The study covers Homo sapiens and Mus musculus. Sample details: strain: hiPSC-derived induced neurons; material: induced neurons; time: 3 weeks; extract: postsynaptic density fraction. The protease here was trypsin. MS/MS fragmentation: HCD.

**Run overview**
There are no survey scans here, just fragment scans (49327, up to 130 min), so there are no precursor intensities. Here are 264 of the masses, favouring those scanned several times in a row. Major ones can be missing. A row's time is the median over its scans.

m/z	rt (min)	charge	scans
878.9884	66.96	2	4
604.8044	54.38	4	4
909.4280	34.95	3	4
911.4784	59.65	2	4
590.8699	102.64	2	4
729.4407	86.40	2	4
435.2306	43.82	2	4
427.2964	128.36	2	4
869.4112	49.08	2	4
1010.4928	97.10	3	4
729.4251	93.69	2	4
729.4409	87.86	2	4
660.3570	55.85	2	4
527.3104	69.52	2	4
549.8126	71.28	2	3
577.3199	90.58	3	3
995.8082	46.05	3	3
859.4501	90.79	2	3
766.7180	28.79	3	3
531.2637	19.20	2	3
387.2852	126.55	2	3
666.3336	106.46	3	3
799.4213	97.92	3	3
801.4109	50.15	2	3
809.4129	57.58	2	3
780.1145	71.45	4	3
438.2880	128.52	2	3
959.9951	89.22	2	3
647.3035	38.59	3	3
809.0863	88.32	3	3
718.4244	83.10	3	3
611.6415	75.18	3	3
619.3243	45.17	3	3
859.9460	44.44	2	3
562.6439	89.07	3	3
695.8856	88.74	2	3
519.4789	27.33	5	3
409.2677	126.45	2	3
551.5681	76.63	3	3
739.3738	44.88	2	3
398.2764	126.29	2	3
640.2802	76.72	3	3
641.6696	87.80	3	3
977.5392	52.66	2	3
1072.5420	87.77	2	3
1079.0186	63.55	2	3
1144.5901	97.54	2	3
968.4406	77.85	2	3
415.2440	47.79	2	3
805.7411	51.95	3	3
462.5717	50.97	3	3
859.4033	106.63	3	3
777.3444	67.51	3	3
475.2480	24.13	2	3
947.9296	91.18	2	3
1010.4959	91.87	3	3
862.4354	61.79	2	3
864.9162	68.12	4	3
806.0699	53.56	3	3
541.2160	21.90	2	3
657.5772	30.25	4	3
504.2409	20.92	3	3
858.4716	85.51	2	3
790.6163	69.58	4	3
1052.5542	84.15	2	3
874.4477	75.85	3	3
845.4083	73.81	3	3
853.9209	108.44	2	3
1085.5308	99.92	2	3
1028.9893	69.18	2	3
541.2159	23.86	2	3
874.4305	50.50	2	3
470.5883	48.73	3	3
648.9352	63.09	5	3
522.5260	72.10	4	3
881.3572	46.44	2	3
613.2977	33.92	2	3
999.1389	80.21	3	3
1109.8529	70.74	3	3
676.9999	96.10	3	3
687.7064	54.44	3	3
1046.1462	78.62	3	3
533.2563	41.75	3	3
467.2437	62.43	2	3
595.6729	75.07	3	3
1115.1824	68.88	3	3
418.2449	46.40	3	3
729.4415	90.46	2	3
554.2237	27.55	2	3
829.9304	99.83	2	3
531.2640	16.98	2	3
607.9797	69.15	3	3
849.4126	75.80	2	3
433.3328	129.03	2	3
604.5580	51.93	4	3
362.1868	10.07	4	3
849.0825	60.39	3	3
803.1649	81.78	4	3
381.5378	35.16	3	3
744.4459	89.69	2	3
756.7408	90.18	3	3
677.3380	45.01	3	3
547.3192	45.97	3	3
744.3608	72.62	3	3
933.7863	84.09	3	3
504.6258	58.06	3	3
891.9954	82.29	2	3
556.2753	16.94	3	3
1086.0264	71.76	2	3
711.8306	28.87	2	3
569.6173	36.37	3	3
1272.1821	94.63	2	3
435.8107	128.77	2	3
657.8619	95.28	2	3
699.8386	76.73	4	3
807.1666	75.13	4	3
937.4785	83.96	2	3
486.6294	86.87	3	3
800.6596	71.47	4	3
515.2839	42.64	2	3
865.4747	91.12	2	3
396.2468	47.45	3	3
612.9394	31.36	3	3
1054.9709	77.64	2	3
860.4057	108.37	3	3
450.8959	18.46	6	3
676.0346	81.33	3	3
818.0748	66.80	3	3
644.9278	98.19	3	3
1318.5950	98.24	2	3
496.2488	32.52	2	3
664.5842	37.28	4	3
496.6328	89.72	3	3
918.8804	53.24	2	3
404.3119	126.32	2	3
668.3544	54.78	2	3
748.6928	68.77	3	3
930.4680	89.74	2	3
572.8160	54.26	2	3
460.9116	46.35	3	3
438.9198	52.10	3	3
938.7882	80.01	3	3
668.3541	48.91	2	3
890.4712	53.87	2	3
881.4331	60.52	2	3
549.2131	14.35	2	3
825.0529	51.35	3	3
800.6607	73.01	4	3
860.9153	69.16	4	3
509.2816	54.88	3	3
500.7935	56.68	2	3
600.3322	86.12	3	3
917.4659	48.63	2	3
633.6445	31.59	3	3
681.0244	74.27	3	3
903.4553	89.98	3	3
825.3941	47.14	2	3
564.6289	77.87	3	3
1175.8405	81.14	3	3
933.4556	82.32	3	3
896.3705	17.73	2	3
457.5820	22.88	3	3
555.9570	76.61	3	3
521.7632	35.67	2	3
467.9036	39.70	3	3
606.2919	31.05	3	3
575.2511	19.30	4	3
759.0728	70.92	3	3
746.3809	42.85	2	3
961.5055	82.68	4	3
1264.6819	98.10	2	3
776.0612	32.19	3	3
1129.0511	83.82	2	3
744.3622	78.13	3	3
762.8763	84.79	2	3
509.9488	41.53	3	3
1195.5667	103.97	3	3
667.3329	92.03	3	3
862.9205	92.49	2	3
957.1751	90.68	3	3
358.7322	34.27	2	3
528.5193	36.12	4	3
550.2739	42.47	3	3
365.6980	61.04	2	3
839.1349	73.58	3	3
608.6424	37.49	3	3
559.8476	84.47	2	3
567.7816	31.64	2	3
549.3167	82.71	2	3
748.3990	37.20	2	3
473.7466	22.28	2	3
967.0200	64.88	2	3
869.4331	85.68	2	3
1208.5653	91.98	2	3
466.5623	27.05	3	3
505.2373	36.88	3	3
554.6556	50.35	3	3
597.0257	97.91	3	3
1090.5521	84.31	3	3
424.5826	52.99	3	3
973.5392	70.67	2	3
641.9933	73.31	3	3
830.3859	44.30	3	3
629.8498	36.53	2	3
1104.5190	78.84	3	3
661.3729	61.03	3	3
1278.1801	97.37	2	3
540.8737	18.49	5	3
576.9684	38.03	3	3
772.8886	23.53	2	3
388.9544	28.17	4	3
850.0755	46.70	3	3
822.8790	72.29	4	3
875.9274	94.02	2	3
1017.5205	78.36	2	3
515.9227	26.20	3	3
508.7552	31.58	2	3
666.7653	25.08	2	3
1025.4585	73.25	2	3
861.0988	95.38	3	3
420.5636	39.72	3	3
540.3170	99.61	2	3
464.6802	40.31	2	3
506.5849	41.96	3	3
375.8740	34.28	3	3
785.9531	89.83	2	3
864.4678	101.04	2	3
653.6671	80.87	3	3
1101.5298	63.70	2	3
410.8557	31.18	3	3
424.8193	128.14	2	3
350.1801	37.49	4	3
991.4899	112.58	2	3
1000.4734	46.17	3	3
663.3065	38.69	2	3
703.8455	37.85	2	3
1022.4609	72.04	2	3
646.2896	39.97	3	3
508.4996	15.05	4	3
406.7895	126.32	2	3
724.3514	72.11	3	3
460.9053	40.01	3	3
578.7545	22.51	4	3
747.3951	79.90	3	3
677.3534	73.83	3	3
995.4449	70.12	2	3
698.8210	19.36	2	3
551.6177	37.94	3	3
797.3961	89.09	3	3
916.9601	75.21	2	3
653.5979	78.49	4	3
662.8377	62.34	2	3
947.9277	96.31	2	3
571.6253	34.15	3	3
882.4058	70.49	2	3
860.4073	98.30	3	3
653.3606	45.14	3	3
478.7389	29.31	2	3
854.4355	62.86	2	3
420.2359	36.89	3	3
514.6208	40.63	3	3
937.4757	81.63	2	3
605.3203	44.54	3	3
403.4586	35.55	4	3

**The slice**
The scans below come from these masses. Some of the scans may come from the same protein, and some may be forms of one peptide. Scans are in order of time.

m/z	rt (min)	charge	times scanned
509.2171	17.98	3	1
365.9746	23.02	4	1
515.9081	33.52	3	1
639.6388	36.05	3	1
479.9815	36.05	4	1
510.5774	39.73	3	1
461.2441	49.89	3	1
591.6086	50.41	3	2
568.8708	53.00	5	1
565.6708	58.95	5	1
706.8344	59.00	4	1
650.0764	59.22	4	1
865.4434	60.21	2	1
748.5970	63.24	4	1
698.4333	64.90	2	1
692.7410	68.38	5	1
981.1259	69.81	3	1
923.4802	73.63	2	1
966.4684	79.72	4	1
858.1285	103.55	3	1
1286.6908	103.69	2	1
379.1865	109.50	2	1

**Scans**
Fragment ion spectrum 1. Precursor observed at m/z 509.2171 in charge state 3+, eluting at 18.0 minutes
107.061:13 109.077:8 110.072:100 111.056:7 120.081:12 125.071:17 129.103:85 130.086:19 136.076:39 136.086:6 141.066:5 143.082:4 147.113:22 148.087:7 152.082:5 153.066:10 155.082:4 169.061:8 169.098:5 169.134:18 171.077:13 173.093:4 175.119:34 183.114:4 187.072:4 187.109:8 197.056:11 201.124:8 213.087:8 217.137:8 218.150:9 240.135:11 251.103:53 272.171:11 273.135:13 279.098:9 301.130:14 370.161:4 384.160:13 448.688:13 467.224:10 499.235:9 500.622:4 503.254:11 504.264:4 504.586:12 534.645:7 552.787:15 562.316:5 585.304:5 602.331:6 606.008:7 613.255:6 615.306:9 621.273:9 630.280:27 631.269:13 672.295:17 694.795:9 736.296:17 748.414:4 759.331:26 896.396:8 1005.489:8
Ranked matches:
  HYEAEHEYYER (high, 99%)
From: EPM2A-interacting protein 1 (EPM2AIP1, Q7L775)
Peak assignments: {"110.072": "Imm-H", "136.076": "Imm-Y", "175.119": "y1", "273.135": "a2", "301.130": "b2", "384.160": "b6²⁺", "448.688": "b7²⁺", "467.224": "y3", "613.255": "y9²⁺", "630.280": "y4", "694.795": "y10²⁺", "759.331": "y5", "896.396": "y6"}

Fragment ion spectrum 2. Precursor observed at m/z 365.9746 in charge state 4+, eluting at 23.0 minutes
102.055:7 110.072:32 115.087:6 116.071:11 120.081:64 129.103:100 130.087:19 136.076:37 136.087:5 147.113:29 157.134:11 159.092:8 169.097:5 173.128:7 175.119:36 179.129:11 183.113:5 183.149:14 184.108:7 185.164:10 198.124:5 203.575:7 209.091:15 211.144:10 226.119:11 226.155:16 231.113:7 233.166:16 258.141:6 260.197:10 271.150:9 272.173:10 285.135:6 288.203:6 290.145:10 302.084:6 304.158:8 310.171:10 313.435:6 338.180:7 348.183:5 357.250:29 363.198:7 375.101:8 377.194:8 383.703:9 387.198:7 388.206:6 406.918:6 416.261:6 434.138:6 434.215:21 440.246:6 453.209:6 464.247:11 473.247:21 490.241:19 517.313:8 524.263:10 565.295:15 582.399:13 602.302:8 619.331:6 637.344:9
Ranked matches:
  NKPAAHFLPKPLK (high, 99%)
From: Fibroblast growth factor 13 (FGF13, Q92913)
Peak assignments: {"110.072": "Imm-H", "120.081": "Imm-F", "129.103": "y1-H2O", "130.087": "y1-NH3", "147.113": "y1", "179.129": "y3²⁺", "226.119": "b2-NH3", "260.197": "y2", "310.171": "b6²⁺", "357.250": "y3", "377.194": "internal PAAH", "383.703": "b7²⁺", "406.918": "y11³⁺", "440.246": "b8²⁺", "517.313": "y9-NH3²⁺", "524.263": "internal PAAHF", "582.399": "y5", "602.302": "b6-NH3", "619.331": "b6", "637.344": "internal PAAHFL"}

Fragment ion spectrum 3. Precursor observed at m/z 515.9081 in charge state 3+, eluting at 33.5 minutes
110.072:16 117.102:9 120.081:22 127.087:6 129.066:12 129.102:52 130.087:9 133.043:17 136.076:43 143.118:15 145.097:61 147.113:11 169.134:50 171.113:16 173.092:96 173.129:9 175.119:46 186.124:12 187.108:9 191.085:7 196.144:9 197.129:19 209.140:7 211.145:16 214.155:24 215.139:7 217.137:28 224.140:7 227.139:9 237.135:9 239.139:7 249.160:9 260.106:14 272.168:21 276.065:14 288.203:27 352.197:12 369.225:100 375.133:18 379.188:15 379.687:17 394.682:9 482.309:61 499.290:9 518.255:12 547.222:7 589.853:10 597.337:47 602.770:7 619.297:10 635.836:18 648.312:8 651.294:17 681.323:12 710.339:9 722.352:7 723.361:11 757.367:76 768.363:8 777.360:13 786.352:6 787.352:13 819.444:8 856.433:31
Ranked matches:
  LMPDKESM(ox)YYPR (fairly high, 90%)
From: Ganglioside-induced differentiation-associated protein 1 (GDAP1, Q8TB36)
Peak assignments: {"136.076": "Imm-Y", "175.119": "y1", "217.137": "a2", "272.168": "y2", "602.770": "y9²⁺", "619.297": "y10-CH4SO²⁺", "651.294": "y10²⁺", "768.363": "y6-CH4SO"}

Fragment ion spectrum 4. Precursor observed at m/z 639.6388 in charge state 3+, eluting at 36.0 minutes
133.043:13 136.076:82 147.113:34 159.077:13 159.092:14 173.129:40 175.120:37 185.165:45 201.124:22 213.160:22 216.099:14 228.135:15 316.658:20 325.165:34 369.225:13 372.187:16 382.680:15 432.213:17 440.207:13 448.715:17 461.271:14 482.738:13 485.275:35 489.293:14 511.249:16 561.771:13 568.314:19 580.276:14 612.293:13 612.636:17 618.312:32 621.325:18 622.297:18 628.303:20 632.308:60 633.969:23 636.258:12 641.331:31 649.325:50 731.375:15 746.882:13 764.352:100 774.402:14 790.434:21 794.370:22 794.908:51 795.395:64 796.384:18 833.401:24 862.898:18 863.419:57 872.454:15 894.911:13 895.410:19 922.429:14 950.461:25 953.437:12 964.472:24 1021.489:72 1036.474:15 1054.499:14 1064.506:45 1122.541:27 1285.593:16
Ranked matches:
  KGADIM(ox)YTGTVDC(cam)WRK (high, 99%)
From: ADP/ATP translocase 3 (SLC25A6, P12236) (or a close relative)
Peak assignments: {"133.043": "Imm-C(cam)", "136.076": "Imm-Y", "147.113": "y1", "159.077": "internal TG", "159.092": "Imm-W", "173.129": "internal TV-CO", "201.124": "internal TV", "316.658": "b6²⁺", "325.165": "y4²⁺", "372.187": "b4", "382.680": "y5²⁺", "432.213": "y6²⁺", "448.715": "b8²⁺", "482.738": "y7²⁺", "485.275": "b5", "489.293": "y3", "511.249": "y8²⁺", "561.771": "y9²⁺", "568.314": "b6-CH4SO", "632.308": "b6", "633.969": "parent-NH3³⁺", "649.325": "y4", "731.375": "b7-CH4SO", "764.352": "y5", "863.419": "y6", "894.911": "y15²⁺", "895.410": "y15²⁺ M+1", "953.437": "b9", "964.472": "y7", "1021.489": "y8", "1036.474": "b10-H2O", "1054.499": "b10", "1122.541": "y9", "1285.593": "y10"}

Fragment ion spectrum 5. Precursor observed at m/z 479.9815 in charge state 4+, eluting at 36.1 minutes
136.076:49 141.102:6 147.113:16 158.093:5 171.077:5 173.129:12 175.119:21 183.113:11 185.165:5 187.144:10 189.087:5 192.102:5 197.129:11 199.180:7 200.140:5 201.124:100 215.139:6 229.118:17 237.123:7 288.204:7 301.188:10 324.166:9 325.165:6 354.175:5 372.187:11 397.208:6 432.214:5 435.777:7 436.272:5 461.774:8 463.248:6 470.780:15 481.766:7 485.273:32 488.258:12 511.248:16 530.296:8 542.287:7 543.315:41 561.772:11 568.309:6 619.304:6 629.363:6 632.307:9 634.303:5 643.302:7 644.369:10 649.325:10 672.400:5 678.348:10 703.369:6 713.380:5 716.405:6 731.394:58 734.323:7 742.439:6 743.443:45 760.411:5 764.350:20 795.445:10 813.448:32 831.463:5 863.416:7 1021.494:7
Same neutral mass as scan 4, at another charge and at about the same time. The peaks in common include scan 4's y4, y4²⁺, y5, y6, y6²⁺, y8, y8²⁺ and y9²⁺.
Ranked matches:
  KGADIM(ox)YTGTVDC(cam)WRK (high, 99%)
From: ADP/ATP translocase 3 (SLC25A6, P12236) (or a close relative)
Peak assignments: {"136.076": "Imm-Y", "147.113": "y1", "325.165": "y4²⁺", "354.175": "b4-H2O", "372.187": "b4", "432.214": "y6²⁺", "485.273": "b5", "511.248": "y8²⁺", "561.772": "y9²⁺", "568.309": "b6-CH4SO", "632.307": "b6", "634.303": "y10-H2O²⁺", "643.302": "y10²⁺", "649.325": "y4", "764.350": "y5", "863.416": "y6", "1021.494": "y8"}

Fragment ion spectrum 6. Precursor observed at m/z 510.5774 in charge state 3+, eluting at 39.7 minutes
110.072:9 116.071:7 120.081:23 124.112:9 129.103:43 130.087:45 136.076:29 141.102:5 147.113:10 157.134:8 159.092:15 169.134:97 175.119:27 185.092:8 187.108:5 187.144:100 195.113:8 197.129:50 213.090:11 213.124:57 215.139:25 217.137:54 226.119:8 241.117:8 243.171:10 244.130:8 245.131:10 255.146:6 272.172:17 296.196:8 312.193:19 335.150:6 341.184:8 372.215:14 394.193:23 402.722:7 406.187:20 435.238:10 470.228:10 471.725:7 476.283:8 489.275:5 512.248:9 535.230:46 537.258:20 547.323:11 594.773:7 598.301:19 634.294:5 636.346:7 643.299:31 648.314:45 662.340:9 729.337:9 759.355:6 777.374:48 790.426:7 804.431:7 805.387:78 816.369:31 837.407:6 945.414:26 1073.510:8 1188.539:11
Compared with scan 3, this peptide measures about 15.99 Da lighter. Recurring here: that scan's y1 and y2. Moved by the same mass, divided by the ion's charge: scan 3's y9²⁺ to 594.773, y10²⁺ to 643.299.
Ranked matches:
  LMPDKESMYYPR (high, 99%)
From: Ganglioside-induced differentiation-associated protein 1 (GDAP1, Q8TB36)
Peak assignments: {"136.076": "Imm-Y", "175.119": "y1", "217.137": "a2", "245.131": "b2", "255.146": "y2-NH3", "272.172": "y2", "341.184": "internal PDK", "435.238": "y3", "470.228": "internal PDKE", "537.258": "y8²⁺", "594.773": "y9²⁺", "598.301": "y4", "634.294": "y10-H2O²⁺", "643.299": "y10²⁺", "729.337": "y5", "816.369": "y6", "945.414": "y7", "1073.510": "y8", "1188.539": "y9"}

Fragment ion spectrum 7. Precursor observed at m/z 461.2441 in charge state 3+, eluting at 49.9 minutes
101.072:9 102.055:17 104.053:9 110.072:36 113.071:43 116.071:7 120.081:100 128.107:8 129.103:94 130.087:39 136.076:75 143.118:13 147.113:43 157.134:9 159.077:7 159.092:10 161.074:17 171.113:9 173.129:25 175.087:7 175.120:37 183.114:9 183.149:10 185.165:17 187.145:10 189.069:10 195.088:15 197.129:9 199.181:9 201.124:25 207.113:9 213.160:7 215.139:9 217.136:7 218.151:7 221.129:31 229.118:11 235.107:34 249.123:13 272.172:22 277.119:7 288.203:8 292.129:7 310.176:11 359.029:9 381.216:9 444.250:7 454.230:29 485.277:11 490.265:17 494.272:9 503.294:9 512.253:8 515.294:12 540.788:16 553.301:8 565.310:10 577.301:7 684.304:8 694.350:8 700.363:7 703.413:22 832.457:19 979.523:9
Ranked matches:
  GMITFESIEKAR (high, 99%)
From: Plasminogen receptor (KT) (PLGRKT, Q9HBL7)
Peak assignments: {"102.055": "Imm-E", "104.053": "Imm-M", "120.081": "Imm-F", "161.074": "a2", "175.120": "y1", "189.069": "b2", "485.277": "y4-H2O", "490.265": "y8²⁺", "503.294": "y4", "540.788": "y9²⁺", "703.413": "y6", "832.457": "y7", "979.523": "y8"}

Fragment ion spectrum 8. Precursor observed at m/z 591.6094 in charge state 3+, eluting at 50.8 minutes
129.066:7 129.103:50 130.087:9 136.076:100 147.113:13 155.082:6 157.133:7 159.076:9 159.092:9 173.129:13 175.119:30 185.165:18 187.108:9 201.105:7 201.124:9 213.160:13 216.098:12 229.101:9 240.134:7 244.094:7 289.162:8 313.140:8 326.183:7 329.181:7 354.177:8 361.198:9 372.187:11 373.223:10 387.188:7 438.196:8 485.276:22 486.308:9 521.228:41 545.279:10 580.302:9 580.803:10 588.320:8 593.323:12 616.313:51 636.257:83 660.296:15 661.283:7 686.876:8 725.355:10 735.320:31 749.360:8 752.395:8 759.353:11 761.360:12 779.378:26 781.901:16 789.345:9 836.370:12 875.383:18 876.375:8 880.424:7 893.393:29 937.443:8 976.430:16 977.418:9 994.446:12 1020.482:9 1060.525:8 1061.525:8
Ranked matches:
  KGADIMYTGTVDC(cam)WR (high, 99%)
From: ADP/ATP translocase 3 (SLC25A6, P12236) (or a close relative)
Peak assignments: {"129.066": "internal GA", "136.076": "Imm-Y", "159.076": "internal TG", "159.092": "Imm-W", "173.129": "internal TV-CO", "175.119": "y1", "201.124": "internal TV", "240.134": "b3-NH3", "244.094": "internal GAD", "354.177": "b4-H2O", "361.198": "y2", "372.187": "b4", "438.196": "y7-H2O²⁺", "485.276": "b5", "521.228": "y3", "588.320": "a6", "616.313": "b6", "636.257": "y4", "735.320": "y5", "761.360": "b7-H2O", "779.378": "b7", "836.370": "y6", "875.383": "y7-H2O", "876.375": "y7-NH3", "880.424": "b8", "893.393": "y7", "937.443": "b9", "976.430": "y8-H2O", "977.418": "y8-NH3", "994.446": "y8", "1020.482": "b10-H2O"}

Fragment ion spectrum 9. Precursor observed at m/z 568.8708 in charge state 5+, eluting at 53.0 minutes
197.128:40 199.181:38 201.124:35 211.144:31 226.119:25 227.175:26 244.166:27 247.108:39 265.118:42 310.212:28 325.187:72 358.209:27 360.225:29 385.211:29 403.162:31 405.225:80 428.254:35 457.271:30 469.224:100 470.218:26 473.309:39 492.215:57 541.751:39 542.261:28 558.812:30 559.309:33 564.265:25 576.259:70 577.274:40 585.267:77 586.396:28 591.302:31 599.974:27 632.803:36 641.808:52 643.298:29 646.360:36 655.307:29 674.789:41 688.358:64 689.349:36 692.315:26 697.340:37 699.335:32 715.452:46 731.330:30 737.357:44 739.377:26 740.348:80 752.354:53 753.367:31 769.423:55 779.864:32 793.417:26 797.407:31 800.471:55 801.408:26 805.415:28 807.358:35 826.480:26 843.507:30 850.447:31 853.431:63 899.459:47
Ranked matches:
  ALKC(cam)EEHDVSLPLSEHNEPWFM(ox)R (fairly high, 90%)
From: Ganglioside-induced differentiation-associated protein 1 (GDAP1, Q8TB36)
Peak assignments: {"405.225": "y3-CH4SO", "469.224": "y3", "492.215": "b8²⁺", "541.751": "b9²⁺", "576.259": "b10-H2O²⁺", "585.267": "b10²⁺", "591.302": "y4-CH4SO", "632.803": "b11-H2O²⁺", "641.808": "b11²⁺", "655.307": "y4", "674.789": "y10²⁺", "688.358": "y5-CH4SO", "731.330": "b6", "752.354": "y5", "779.864": "y12²⁺"}

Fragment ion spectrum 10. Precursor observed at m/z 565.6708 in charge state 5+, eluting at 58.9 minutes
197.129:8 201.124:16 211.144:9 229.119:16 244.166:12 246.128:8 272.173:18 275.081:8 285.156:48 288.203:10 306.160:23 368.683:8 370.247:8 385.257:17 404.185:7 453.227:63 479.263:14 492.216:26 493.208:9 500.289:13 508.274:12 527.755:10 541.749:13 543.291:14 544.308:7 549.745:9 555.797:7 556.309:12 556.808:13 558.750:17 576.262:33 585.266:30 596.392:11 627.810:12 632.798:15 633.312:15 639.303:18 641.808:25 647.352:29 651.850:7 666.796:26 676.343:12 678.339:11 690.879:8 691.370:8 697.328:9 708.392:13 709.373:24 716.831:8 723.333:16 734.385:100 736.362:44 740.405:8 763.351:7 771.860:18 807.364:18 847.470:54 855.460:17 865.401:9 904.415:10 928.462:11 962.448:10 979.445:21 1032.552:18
Relative to scan 9, this peptide measures about 16.00 Da lighter. Shared peaks include scan 9's b8²⁺, b9²⁺, b10²⁺ and b11²⁺. Moved by the same mass, divided by the ion's charge: that scan's y3 to 453.227, y4 to 639.303, y5 to 736.362, y10²⁺ to 666.796, y12²⁺ to 771.860.
Ranked matches:
  ALKC(cam)EEHDVSLPLSEHNEPWFMR (high, 99%)
From: Ganglioside-induced differentiation-associated protein 1 (GDAP1, Q8TB36)
Peak assignments: {"306.160": "y2", "368.683": "y5²⁺", "453.227": "y3", "492.216": "b8²⁺", "541.749": "b9²⁺", "549.745": "y8-H2O²⁺", "558.750": "y8²⁺", "576.262": "b10-H2O²⁺", "585.266": "b10²⁺", "632.798": "b11-H2O²⁺", "639.303": "y4", "641.808": "b11²⁺", "666.796": "y10²⁺", "723.333": "y11²⁺", "736.362": "y5", "763.351": "y12-NH3²⁺", "771.860": "y12²⁺", "865.401": "y6", "979.445": "y7"}

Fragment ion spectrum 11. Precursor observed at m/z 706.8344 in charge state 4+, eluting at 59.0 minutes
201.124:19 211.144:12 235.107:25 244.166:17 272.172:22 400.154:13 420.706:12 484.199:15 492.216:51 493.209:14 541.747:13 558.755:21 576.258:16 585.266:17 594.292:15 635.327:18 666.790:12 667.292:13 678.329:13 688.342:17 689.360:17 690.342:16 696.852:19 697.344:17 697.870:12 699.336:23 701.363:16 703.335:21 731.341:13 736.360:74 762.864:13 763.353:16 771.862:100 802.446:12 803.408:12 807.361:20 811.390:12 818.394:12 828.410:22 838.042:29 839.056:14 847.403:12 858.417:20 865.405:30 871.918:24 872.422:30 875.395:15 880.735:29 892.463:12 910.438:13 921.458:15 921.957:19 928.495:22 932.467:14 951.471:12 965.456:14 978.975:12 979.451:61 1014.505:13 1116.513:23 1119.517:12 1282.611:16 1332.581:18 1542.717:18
Same neutral mass as scan 10, at another charge and at about the same time. Recurring here: scan 10's b9²⁺, b10²⁺, y5, y6, y7, y8²⁺, y10²⁺ and y12²⁺.
Ranked matches:
  ALKC(cam)EEHDVSLPLSEHNEPWFMR (high, 99%)
From: Ganglioside-induced differentiation-associated protein 1 (GDAP1, Q8TB36)
Peak assignments: {"201.124": "internal SL", "211.144": "internal LP", "492.216": "b8²⁺", "541.747": "b9²⁺", "558.755": "y8²⁺", "576.258": "b10-H2O²⁺", "585.266": "b10²⁺", "666.790": "y10²⁺", "667.292": "y10²⁺ M+1", "690.342": "b12²⁺", "731.341": "b6", "736.360": "y5", "762.864": "y12-H2O²⁺", "763.353": "y12-NH3²⁺", "771.862": "y12²⁺", "828.410": "y13²⁺", "838.042": "y20³⁺", "847.403": "y6-H2O", "865.405": "y6", "871.918": "y14²⁺", "872.422": "y14²⁺ M+1", "880.735": "y21³⁺", "921.458": "y15²⁺", "921.957": "y15²⁺ M+1", "978.975": "y16²⁺", "979.451": "y7", "1116.513": "y8", "1282.611": "b11", "1332.581": "y10", "1542.717": "y12"}

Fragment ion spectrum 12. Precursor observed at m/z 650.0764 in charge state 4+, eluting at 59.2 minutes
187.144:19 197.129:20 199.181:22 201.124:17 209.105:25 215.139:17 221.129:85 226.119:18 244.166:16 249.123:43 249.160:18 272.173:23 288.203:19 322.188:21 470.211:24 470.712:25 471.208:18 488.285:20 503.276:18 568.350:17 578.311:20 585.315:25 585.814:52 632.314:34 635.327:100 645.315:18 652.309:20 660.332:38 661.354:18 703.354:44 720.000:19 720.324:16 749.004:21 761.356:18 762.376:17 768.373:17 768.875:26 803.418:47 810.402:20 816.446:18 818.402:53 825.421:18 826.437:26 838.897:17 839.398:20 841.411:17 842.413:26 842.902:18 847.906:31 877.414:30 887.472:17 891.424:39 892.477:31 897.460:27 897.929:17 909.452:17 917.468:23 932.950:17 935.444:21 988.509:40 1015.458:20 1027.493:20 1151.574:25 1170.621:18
Ranked matches:
  AHLAGGAGPAVGWYHYAVGTGDEALR via the M+1 peak (high, 99%)
From: BTB/POZ domain-containing protein 17 (BTBD17, A6NE02)
Peak assignments: {"209.105": "b2", "226.119": "internal AGP", "288.203": "y2", "322.188": "b3", "488.285": "y4", "578.311": "b7", "635.327": "b8", "645.315": "parent-H2O⁴⁺", "660.332": "y6", "803.418": "b10", "818.402": "y8", "838.897": "y15-H2O²⁺", "839.398": "y15-NH3²⁺", "842.413": "y25³⁺", "847.906": "y15²⁺", "909.452": "b19-H2O²⁺", "917.468": "y9", "932.950": "y17²⁺", "988.509": "y10", "1151.574": "y11"}

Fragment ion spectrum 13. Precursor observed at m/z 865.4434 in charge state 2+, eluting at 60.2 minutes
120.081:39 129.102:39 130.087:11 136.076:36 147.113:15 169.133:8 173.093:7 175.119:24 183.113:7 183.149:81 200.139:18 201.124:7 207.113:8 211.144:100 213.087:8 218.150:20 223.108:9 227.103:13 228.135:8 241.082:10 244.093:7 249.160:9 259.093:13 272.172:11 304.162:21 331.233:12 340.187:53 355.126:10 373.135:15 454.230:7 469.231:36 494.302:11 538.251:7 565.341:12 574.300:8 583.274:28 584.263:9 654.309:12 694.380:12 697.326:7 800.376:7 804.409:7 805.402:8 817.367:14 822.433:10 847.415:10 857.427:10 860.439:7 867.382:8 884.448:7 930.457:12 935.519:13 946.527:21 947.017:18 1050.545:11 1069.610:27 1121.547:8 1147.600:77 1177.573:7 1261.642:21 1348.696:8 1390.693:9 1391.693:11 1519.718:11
Ranked matches:
  (+26)-LAEENPDLQEAYIAK (fairly high, 90%)
From: Ganglioside-induced differentiation-associated protein 1 (GDAP1, Q8TB36)
Peak assignments: {"129.102": "y1-H2O", "130.087": "y1-NH3", "136.076": "Imm-Y", "147.113": "y1", "183.149": "a2", "200.139": "y2-H2O", "201.124": "y2-NH3", "211.144": "b2", "213.087": "internal PD", "218.150": "y2", "241.082": "internal EE-H2O", "244.093": "internal EN", "259.093": "internal EE", "331.233": "y3", "340.187": "b3", "355.126": "internal EEN-H2O", "373.135": "internal EEN", "454.230": "internal PDLQ", "469.231": "b4", "494.302": "y4", "565.341": "y5", "574.300": "y10²⁺", "583.274": "b5", "654.309": "internal PDLQEA", "694.380": "y6", "805.402": "y7-NH3", "822.433": "y7", "935.519": "y8", "1050.545": "y9", "1147.600": "y10", "1261.642": "y11", "1390.693": "y12", "1391.693": "y12 M+1", "1519.718": "y13"}

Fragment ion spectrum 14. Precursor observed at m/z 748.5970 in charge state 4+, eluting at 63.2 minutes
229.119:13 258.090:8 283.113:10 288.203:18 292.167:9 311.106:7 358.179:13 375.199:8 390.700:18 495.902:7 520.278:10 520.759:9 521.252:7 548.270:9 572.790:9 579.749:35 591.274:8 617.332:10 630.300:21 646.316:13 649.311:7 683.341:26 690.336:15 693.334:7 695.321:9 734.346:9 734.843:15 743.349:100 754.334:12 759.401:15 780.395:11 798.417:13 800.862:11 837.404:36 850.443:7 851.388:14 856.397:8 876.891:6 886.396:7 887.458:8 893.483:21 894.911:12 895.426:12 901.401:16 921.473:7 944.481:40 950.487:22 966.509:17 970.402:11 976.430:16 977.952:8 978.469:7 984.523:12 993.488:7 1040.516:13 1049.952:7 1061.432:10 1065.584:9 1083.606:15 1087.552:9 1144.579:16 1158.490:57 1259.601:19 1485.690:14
Ranked matches:
  YKVEYPIM(ox)YSTDPEN(deam)GHIFNC(cam)IQR (high, 99%)
From: Glutathione S-transferase 3, mitochondrial (MGST3, O14880)
Peak assignments: {"229.119": "internal VE", "283.113": "internal M(ox)Y-CO", "292.167": "b2", "311.106": "internal M(ox)Y", "358.179": "internal PIM(ox)", "390.700": "b6²⁺", "495.902": "y12³⁺", "520.278": "b4", "520.759": "b8²⁺", "572.790": "y9²⁺", "630.300": "y10²⁺", "683.341": "b5", "690.336": "y5", "734.346": "y12-H2O²⁺", "734.843": "y12-NH3²⁺", "743.349": "y12²⁺", "780.395": "b6", "800.862": "y13²⁺", "837.404": "y6", "851.388": "y14²⁺", "886.396": "y15-NH3²⁺", "893.483": "b7", "894.911": "y15²⁺", "950.487": "y7", "976.430": "y16²⁺", "1040.516": "b8", "1049.952": "y17²⁺", "1087.552": "y8", "1144.579": "y9", "1259.601": "y10", "1485.690": "y12"}

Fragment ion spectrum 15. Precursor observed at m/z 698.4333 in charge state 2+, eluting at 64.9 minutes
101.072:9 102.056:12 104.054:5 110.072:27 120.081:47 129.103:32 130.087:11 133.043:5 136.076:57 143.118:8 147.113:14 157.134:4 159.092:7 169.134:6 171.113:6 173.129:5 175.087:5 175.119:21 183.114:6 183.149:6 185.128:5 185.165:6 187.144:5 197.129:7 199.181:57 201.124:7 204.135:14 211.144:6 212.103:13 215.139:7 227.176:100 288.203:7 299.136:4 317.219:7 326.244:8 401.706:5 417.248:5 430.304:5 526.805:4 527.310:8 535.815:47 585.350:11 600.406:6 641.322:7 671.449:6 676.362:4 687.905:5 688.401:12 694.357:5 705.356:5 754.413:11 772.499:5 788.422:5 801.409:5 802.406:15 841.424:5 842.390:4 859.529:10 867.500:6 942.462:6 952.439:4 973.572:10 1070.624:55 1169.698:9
Ranked matches:
  IIVPNSTAGLIIGK (medium, 70%)
  LIVPNSTAGLIIGK (very low, 30%)
Mass alone cannot separate the I and L versions.
From: RNA-binding protein Nova-1 (NOVA1, P51513) (or a close relative)
Peak assignments for the leading candidate: {"129.103": "y1-H2O", "130.087": "y1-NH3", "143.118": "internal GL-CO", "147.113": "y1", "169.134": "internal VP-CO", "171.113": "internal GL", "197.129": "internal VP", "199.181": "a2", "204.135": "y2", "212.103": "internal PN", "227.176": "b2", "299.136": "internal PNS", "317.219": "y3", "326.244": "b3", "430.304": "y4", "526.805": "y11-H2O²⁺", "535.815": "y11²⁺", "585.350": "y12²⁺", "600.406": "y6", "671.449": "y7", "772.499": "y8", "859.529": "y9", "973.572": "y10", "1070.624": "y11", "1169.698": "y12"}

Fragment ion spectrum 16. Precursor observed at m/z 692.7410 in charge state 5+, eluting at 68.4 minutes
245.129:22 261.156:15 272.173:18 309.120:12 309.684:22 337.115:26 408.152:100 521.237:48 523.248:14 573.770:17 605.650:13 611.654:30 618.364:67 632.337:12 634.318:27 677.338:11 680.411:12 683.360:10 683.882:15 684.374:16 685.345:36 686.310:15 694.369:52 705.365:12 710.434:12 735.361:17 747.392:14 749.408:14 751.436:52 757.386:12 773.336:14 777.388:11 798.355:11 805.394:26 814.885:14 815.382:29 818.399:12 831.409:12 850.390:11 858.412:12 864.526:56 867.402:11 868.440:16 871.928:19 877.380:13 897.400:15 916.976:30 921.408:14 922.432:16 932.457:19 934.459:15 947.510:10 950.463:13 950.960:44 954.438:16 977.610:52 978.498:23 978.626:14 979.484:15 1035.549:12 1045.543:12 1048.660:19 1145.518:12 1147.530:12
Ranked matches:
  IKQHLENDPGSNEDTDIPKGYMDLMPFINK (low, 60%)
From: Thioredoxin-like protein 1 (TXNL1, O43396), if the peptide is right
Peak assignments: {"261.156": "y2", "309.684": "y5²⁺", "618.364": "y5", "749.408": "y6", "777.388": "y13²⁺", "897.400": "b16²⁺", "978.498": "b8"}

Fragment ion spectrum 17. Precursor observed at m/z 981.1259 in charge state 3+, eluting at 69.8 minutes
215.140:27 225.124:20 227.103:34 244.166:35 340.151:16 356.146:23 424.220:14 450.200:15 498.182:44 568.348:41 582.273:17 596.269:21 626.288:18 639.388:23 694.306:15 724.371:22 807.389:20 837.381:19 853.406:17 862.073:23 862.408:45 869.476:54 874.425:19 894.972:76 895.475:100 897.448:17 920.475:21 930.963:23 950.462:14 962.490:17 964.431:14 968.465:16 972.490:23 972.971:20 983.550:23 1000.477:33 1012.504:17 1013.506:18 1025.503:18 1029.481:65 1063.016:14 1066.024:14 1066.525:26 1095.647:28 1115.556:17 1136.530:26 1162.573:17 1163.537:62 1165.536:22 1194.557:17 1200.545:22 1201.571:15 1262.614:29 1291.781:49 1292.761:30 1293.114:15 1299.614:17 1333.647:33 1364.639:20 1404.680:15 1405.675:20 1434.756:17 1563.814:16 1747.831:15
Ranked matches:
  ELDPTNM(ox)TYITNQAAVYFEKGDYNK (high, 99%)
From: Stress-induced-phosphoprotein 1 (STIP1, P31948)
Peak assignments: {"215.140": "a2", "225.124": "b2-H2O", "340.151": "b3-H2O", "424.220": "y3", "582.273": "y9²⁺", "596.269": "y5", "724.371": "y6", "853.406": "y7", "862.073": "y22³⁺", "862.408": "y22³⁺ M+1", "874.425": "y15²⁺", "930.963": "y16²⁺", "1000.477": "y8", "1012.504": "y17²⁺", "1063.016": "y18²⁺", "1136.530": "y19²⁺", "1163.537": "y9", "1262.614": "y10", "1333.647": "y11", "1404.680": "y12", "1405.675": "y12 M+1", "1747.831": "y15"}

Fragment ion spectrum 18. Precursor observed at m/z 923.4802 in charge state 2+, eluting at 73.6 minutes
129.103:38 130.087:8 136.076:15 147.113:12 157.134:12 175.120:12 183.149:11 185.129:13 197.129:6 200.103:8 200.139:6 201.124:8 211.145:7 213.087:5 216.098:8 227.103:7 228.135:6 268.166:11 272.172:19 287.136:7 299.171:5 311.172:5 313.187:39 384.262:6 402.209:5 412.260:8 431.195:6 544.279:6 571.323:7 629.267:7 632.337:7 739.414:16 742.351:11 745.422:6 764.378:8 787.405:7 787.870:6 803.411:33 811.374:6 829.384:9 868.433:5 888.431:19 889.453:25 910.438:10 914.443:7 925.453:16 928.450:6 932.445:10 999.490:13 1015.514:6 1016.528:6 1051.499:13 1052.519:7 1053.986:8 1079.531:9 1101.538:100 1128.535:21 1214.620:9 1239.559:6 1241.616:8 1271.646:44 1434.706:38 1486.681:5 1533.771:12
Ranked matches:
  LAQVYGLPDLQEAC(cam)LR (high, 99%)
From: Kelch-like protein 42 (KLHL42, Q9P2K6)
Peak assignments: {"136.076": "Imm-Y", "157.134": "a2", "175.120": "y1", "183.149": "internal LP-CO", "185.129": "b2", "200.103": "internal AQ", "200.139": "internal QV-CO", "211.145": "internal LP", "213.087": "internal PD", "228.135": "internal QV", "268.166": "internal GLP", "299.171": "internal AQV", "313.187": "b3", "384.262": "a4", "412.260": "b4", "632.337": "b6", "745.422": "b7", "889.453": "y7", "1101.538": "y9", "1214.620": "y10", "1271.646": "y11", "1434.706": "y12", "1533.771": "y13"}
Likely also present: AYHEQLSVAEITNAC(cam)FEPANQM(ox)VK, 3+, precursor 922.77. Ions: y1 147.113, b5 629.267, b6 742.351, y7 803.411, b7 829.384, b8 928.450, y8 932.445, b9 999.490, b10 1128.535, y10 1239.559, b11 1241.616

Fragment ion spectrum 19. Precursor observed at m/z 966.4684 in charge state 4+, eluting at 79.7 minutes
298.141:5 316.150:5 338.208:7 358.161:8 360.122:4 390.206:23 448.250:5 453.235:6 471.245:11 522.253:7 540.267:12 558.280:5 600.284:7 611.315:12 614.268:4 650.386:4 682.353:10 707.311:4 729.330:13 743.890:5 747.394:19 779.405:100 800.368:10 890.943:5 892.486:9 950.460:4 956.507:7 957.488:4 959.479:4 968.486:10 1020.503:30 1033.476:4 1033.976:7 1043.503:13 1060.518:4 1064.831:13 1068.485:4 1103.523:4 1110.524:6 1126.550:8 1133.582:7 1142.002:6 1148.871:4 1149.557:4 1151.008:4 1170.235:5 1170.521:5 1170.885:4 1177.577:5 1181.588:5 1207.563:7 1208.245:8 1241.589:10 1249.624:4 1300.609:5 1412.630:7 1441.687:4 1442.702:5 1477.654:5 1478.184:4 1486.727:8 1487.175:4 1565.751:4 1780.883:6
Ranked matches:
  ELLDSLPM(ox)DAYTHGC(cam)ILHPELTVDSM(ox)IPAYATTR (fairly high, 90%)
From: Ganglioside-induced differentiation-associated protein 1 (GDAP1, Q8TB36)
Peak assignments: {"298.141": "internal LDS-H2O", "316.150": "internal LDS", "338.208": "b3-H2O", "360.122": "internal PM(ox)D", "390.206": "y7²⁺", "448.250": "y4", "453.235": "b4-H2O", "471.245": "b4", "540.267": "b5-H2O", "558.280": "b5", "611.315": "y5", "682.353": "y6", "779.405": "y7", "890.943": "y16²⁺", "892.486": "y8", "950.460": "y17-H2O²⁺", "959.479": "y17²⁺", "1064.831": "y28³⁺", "1126.550": "y10", "1207.563": "y32³⁺", "1241.589": "y11", "1249.624": "y22²⁺", "1441.687": "y13", "1442.702": "y13 M+1", "1780.883": "y16"}

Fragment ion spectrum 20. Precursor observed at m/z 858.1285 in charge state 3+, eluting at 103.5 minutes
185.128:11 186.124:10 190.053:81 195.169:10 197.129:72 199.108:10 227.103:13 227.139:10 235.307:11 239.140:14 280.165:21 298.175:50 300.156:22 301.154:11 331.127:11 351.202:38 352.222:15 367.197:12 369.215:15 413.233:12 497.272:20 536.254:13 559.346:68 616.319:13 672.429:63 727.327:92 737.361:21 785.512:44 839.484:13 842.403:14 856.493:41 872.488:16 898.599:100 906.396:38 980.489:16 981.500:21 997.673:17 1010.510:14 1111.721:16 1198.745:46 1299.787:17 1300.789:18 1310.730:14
Ranked matches:
  VATVQDDITGDGTTSNVLIIGELLK (fairly high, 90%)
From: T-complex protein 1 subunit zeta (Cct6a, Q3TW97, Mus musculus)
Peak assignments: {"300.156": "internal IGE", "301.154": "internal SNV", "331.127": "internal TGDG", "559.346": "y5", "672.429": "y6", "785.512": "y7", "898.599": "y8", "997.673": "y9", "1111.721": "y10", "1198.745": "y11", "1299.787": "y12", "1300.789": "y12 M+1"}

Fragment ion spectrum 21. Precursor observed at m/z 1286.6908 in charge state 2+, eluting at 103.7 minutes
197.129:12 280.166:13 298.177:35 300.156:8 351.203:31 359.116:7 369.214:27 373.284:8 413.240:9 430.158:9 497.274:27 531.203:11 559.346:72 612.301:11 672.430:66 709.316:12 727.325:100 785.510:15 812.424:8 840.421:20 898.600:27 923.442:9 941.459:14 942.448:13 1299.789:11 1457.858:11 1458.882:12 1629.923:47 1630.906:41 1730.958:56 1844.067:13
Same neutral mass as scan 20, at another charge and at about the same time. Shared peaks include that scan's y5, y6, y7, y8 and y12.
Ranked matches:
  VATVQDDITGDGTTSNVLIIGELLK (fairly high, 90%)
From: T-complex protein 1 subunit zeta (Cct6a, Q3TW97, Mus musculus)
Peak assignments: {"300.156": "internal IGE", "373.284": "y3", "413.240": "internal IIGE", "559.346": "y5", "672.430": "y6", "785.510": "y7", "898.600": "y8", "1299.789": "y12", "1457.858": "y14", "1629.923": "y16", "1730.958": "y17"}

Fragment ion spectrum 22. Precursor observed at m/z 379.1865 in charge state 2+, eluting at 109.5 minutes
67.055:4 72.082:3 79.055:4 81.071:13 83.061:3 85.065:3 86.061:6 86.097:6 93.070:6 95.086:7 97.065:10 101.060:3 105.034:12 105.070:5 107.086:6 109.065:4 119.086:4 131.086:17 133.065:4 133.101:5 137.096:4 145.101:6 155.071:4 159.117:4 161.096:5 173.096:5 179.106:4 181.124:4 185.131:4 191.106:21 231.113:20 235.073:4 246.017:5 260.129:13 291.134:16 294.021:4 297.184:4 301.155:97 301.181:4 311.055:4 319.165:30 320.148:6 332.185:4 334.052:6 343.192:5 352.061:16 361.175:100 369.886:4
Ranked matches: unknown

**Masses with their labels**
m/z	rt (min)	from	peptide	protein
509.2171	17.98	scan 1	HYEAEHEYYER	EPM2AIP1
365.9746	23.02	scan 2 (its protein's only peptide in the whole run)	NKPAAHFLPKPLK	FGF13 (rests on one peptide)
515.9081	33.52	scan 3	LMPDKESM(ox)YYPR	GDAP1
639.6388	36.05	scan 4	KGADIM(ox)YTGTVDC(cam)WRK	SLC25A6 (or a close relative)
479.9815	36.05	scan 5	KGADIM(ox)YTGTVDC(cam)WRK	SLC25A6 (or a close relative)
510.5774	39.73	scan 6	LMPDKESMYYPR	GDAP1
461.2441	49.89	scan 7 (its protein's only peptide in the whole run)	GMITFESIEKAR	PLGRKT (rests on one peptide)
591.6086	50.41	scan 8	KGADIMYTGTVDC(cam)WR	SLC25A6 (or a close relative)
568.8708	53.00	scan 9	ALKC(cam)EEHDVSLPLSEHNEPWFM(ox)R	GDAP1
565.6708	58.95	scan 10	ALKC(cam)EEHDVSLPLSEHNEPWFMR	GDAP1
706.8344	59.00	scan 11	ALKC(cam)EEHDVSLPLSEHNEPWFMR	GDAP1
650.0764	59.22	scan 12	AHLAGGAGPAVGWYHYAVGTGDEALR via the M+1 peak	BTBD17
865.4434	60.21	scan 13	(+26)-LAEENPDLQEAYIAK	GDAP1
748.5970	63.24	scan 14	YKVEYPIM(ox)YSTDPEN(deam)GHIFNC(cam)IQR	MGST3
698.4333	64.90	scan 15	IIVPNSTAGLIIGK (I or L uncertain)	NOVA1 (or a close relative)
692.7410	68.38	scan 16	IKQHLENDPGSNEDTDIPKGYMDLMPFINK (uncertain)	TXNL1, if the peptide is right
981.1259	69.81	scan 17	ELDPTNM(ox)TYITNQAAVYFEKGDYNK	STIP1
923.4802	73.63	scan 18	LAQVYGLPDLQEAC(cam)LR	KLHL42
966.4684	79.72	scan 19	ELLDSLPM(ox)DAYTHGC(cam)ILHPELTVDSM(ox)IPAYATTR	GDAP1
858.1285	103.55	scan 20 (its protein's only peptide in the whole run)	VATVQDDITGDGTTSNVLIIGELLK	Cct6a (rests on one peptide)
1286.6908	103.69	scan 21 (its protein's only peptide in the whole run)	VATVQDDITGDGTTSNVLIIGELLK	Cct6a (rests on one peptide)
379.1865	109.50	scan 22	unlabelled	-

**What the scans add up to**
- Scans 3, 6, 9, 10, 11, 13 and 19: 4 peptides of Ganglioside-induced differentiation-associated protein 1 (GDAP1, Q8TB36). These scans cover residues 48-70, 109-120, 126-159 and 174-188 of its 358 residues.
- Scans 4, 5 and 8: 2 peptides of ADP/ATP translocase 3 (SLC25A6, P12236). These scans cover residues 245-260 of its 298 residues. Each could also come from a close relative.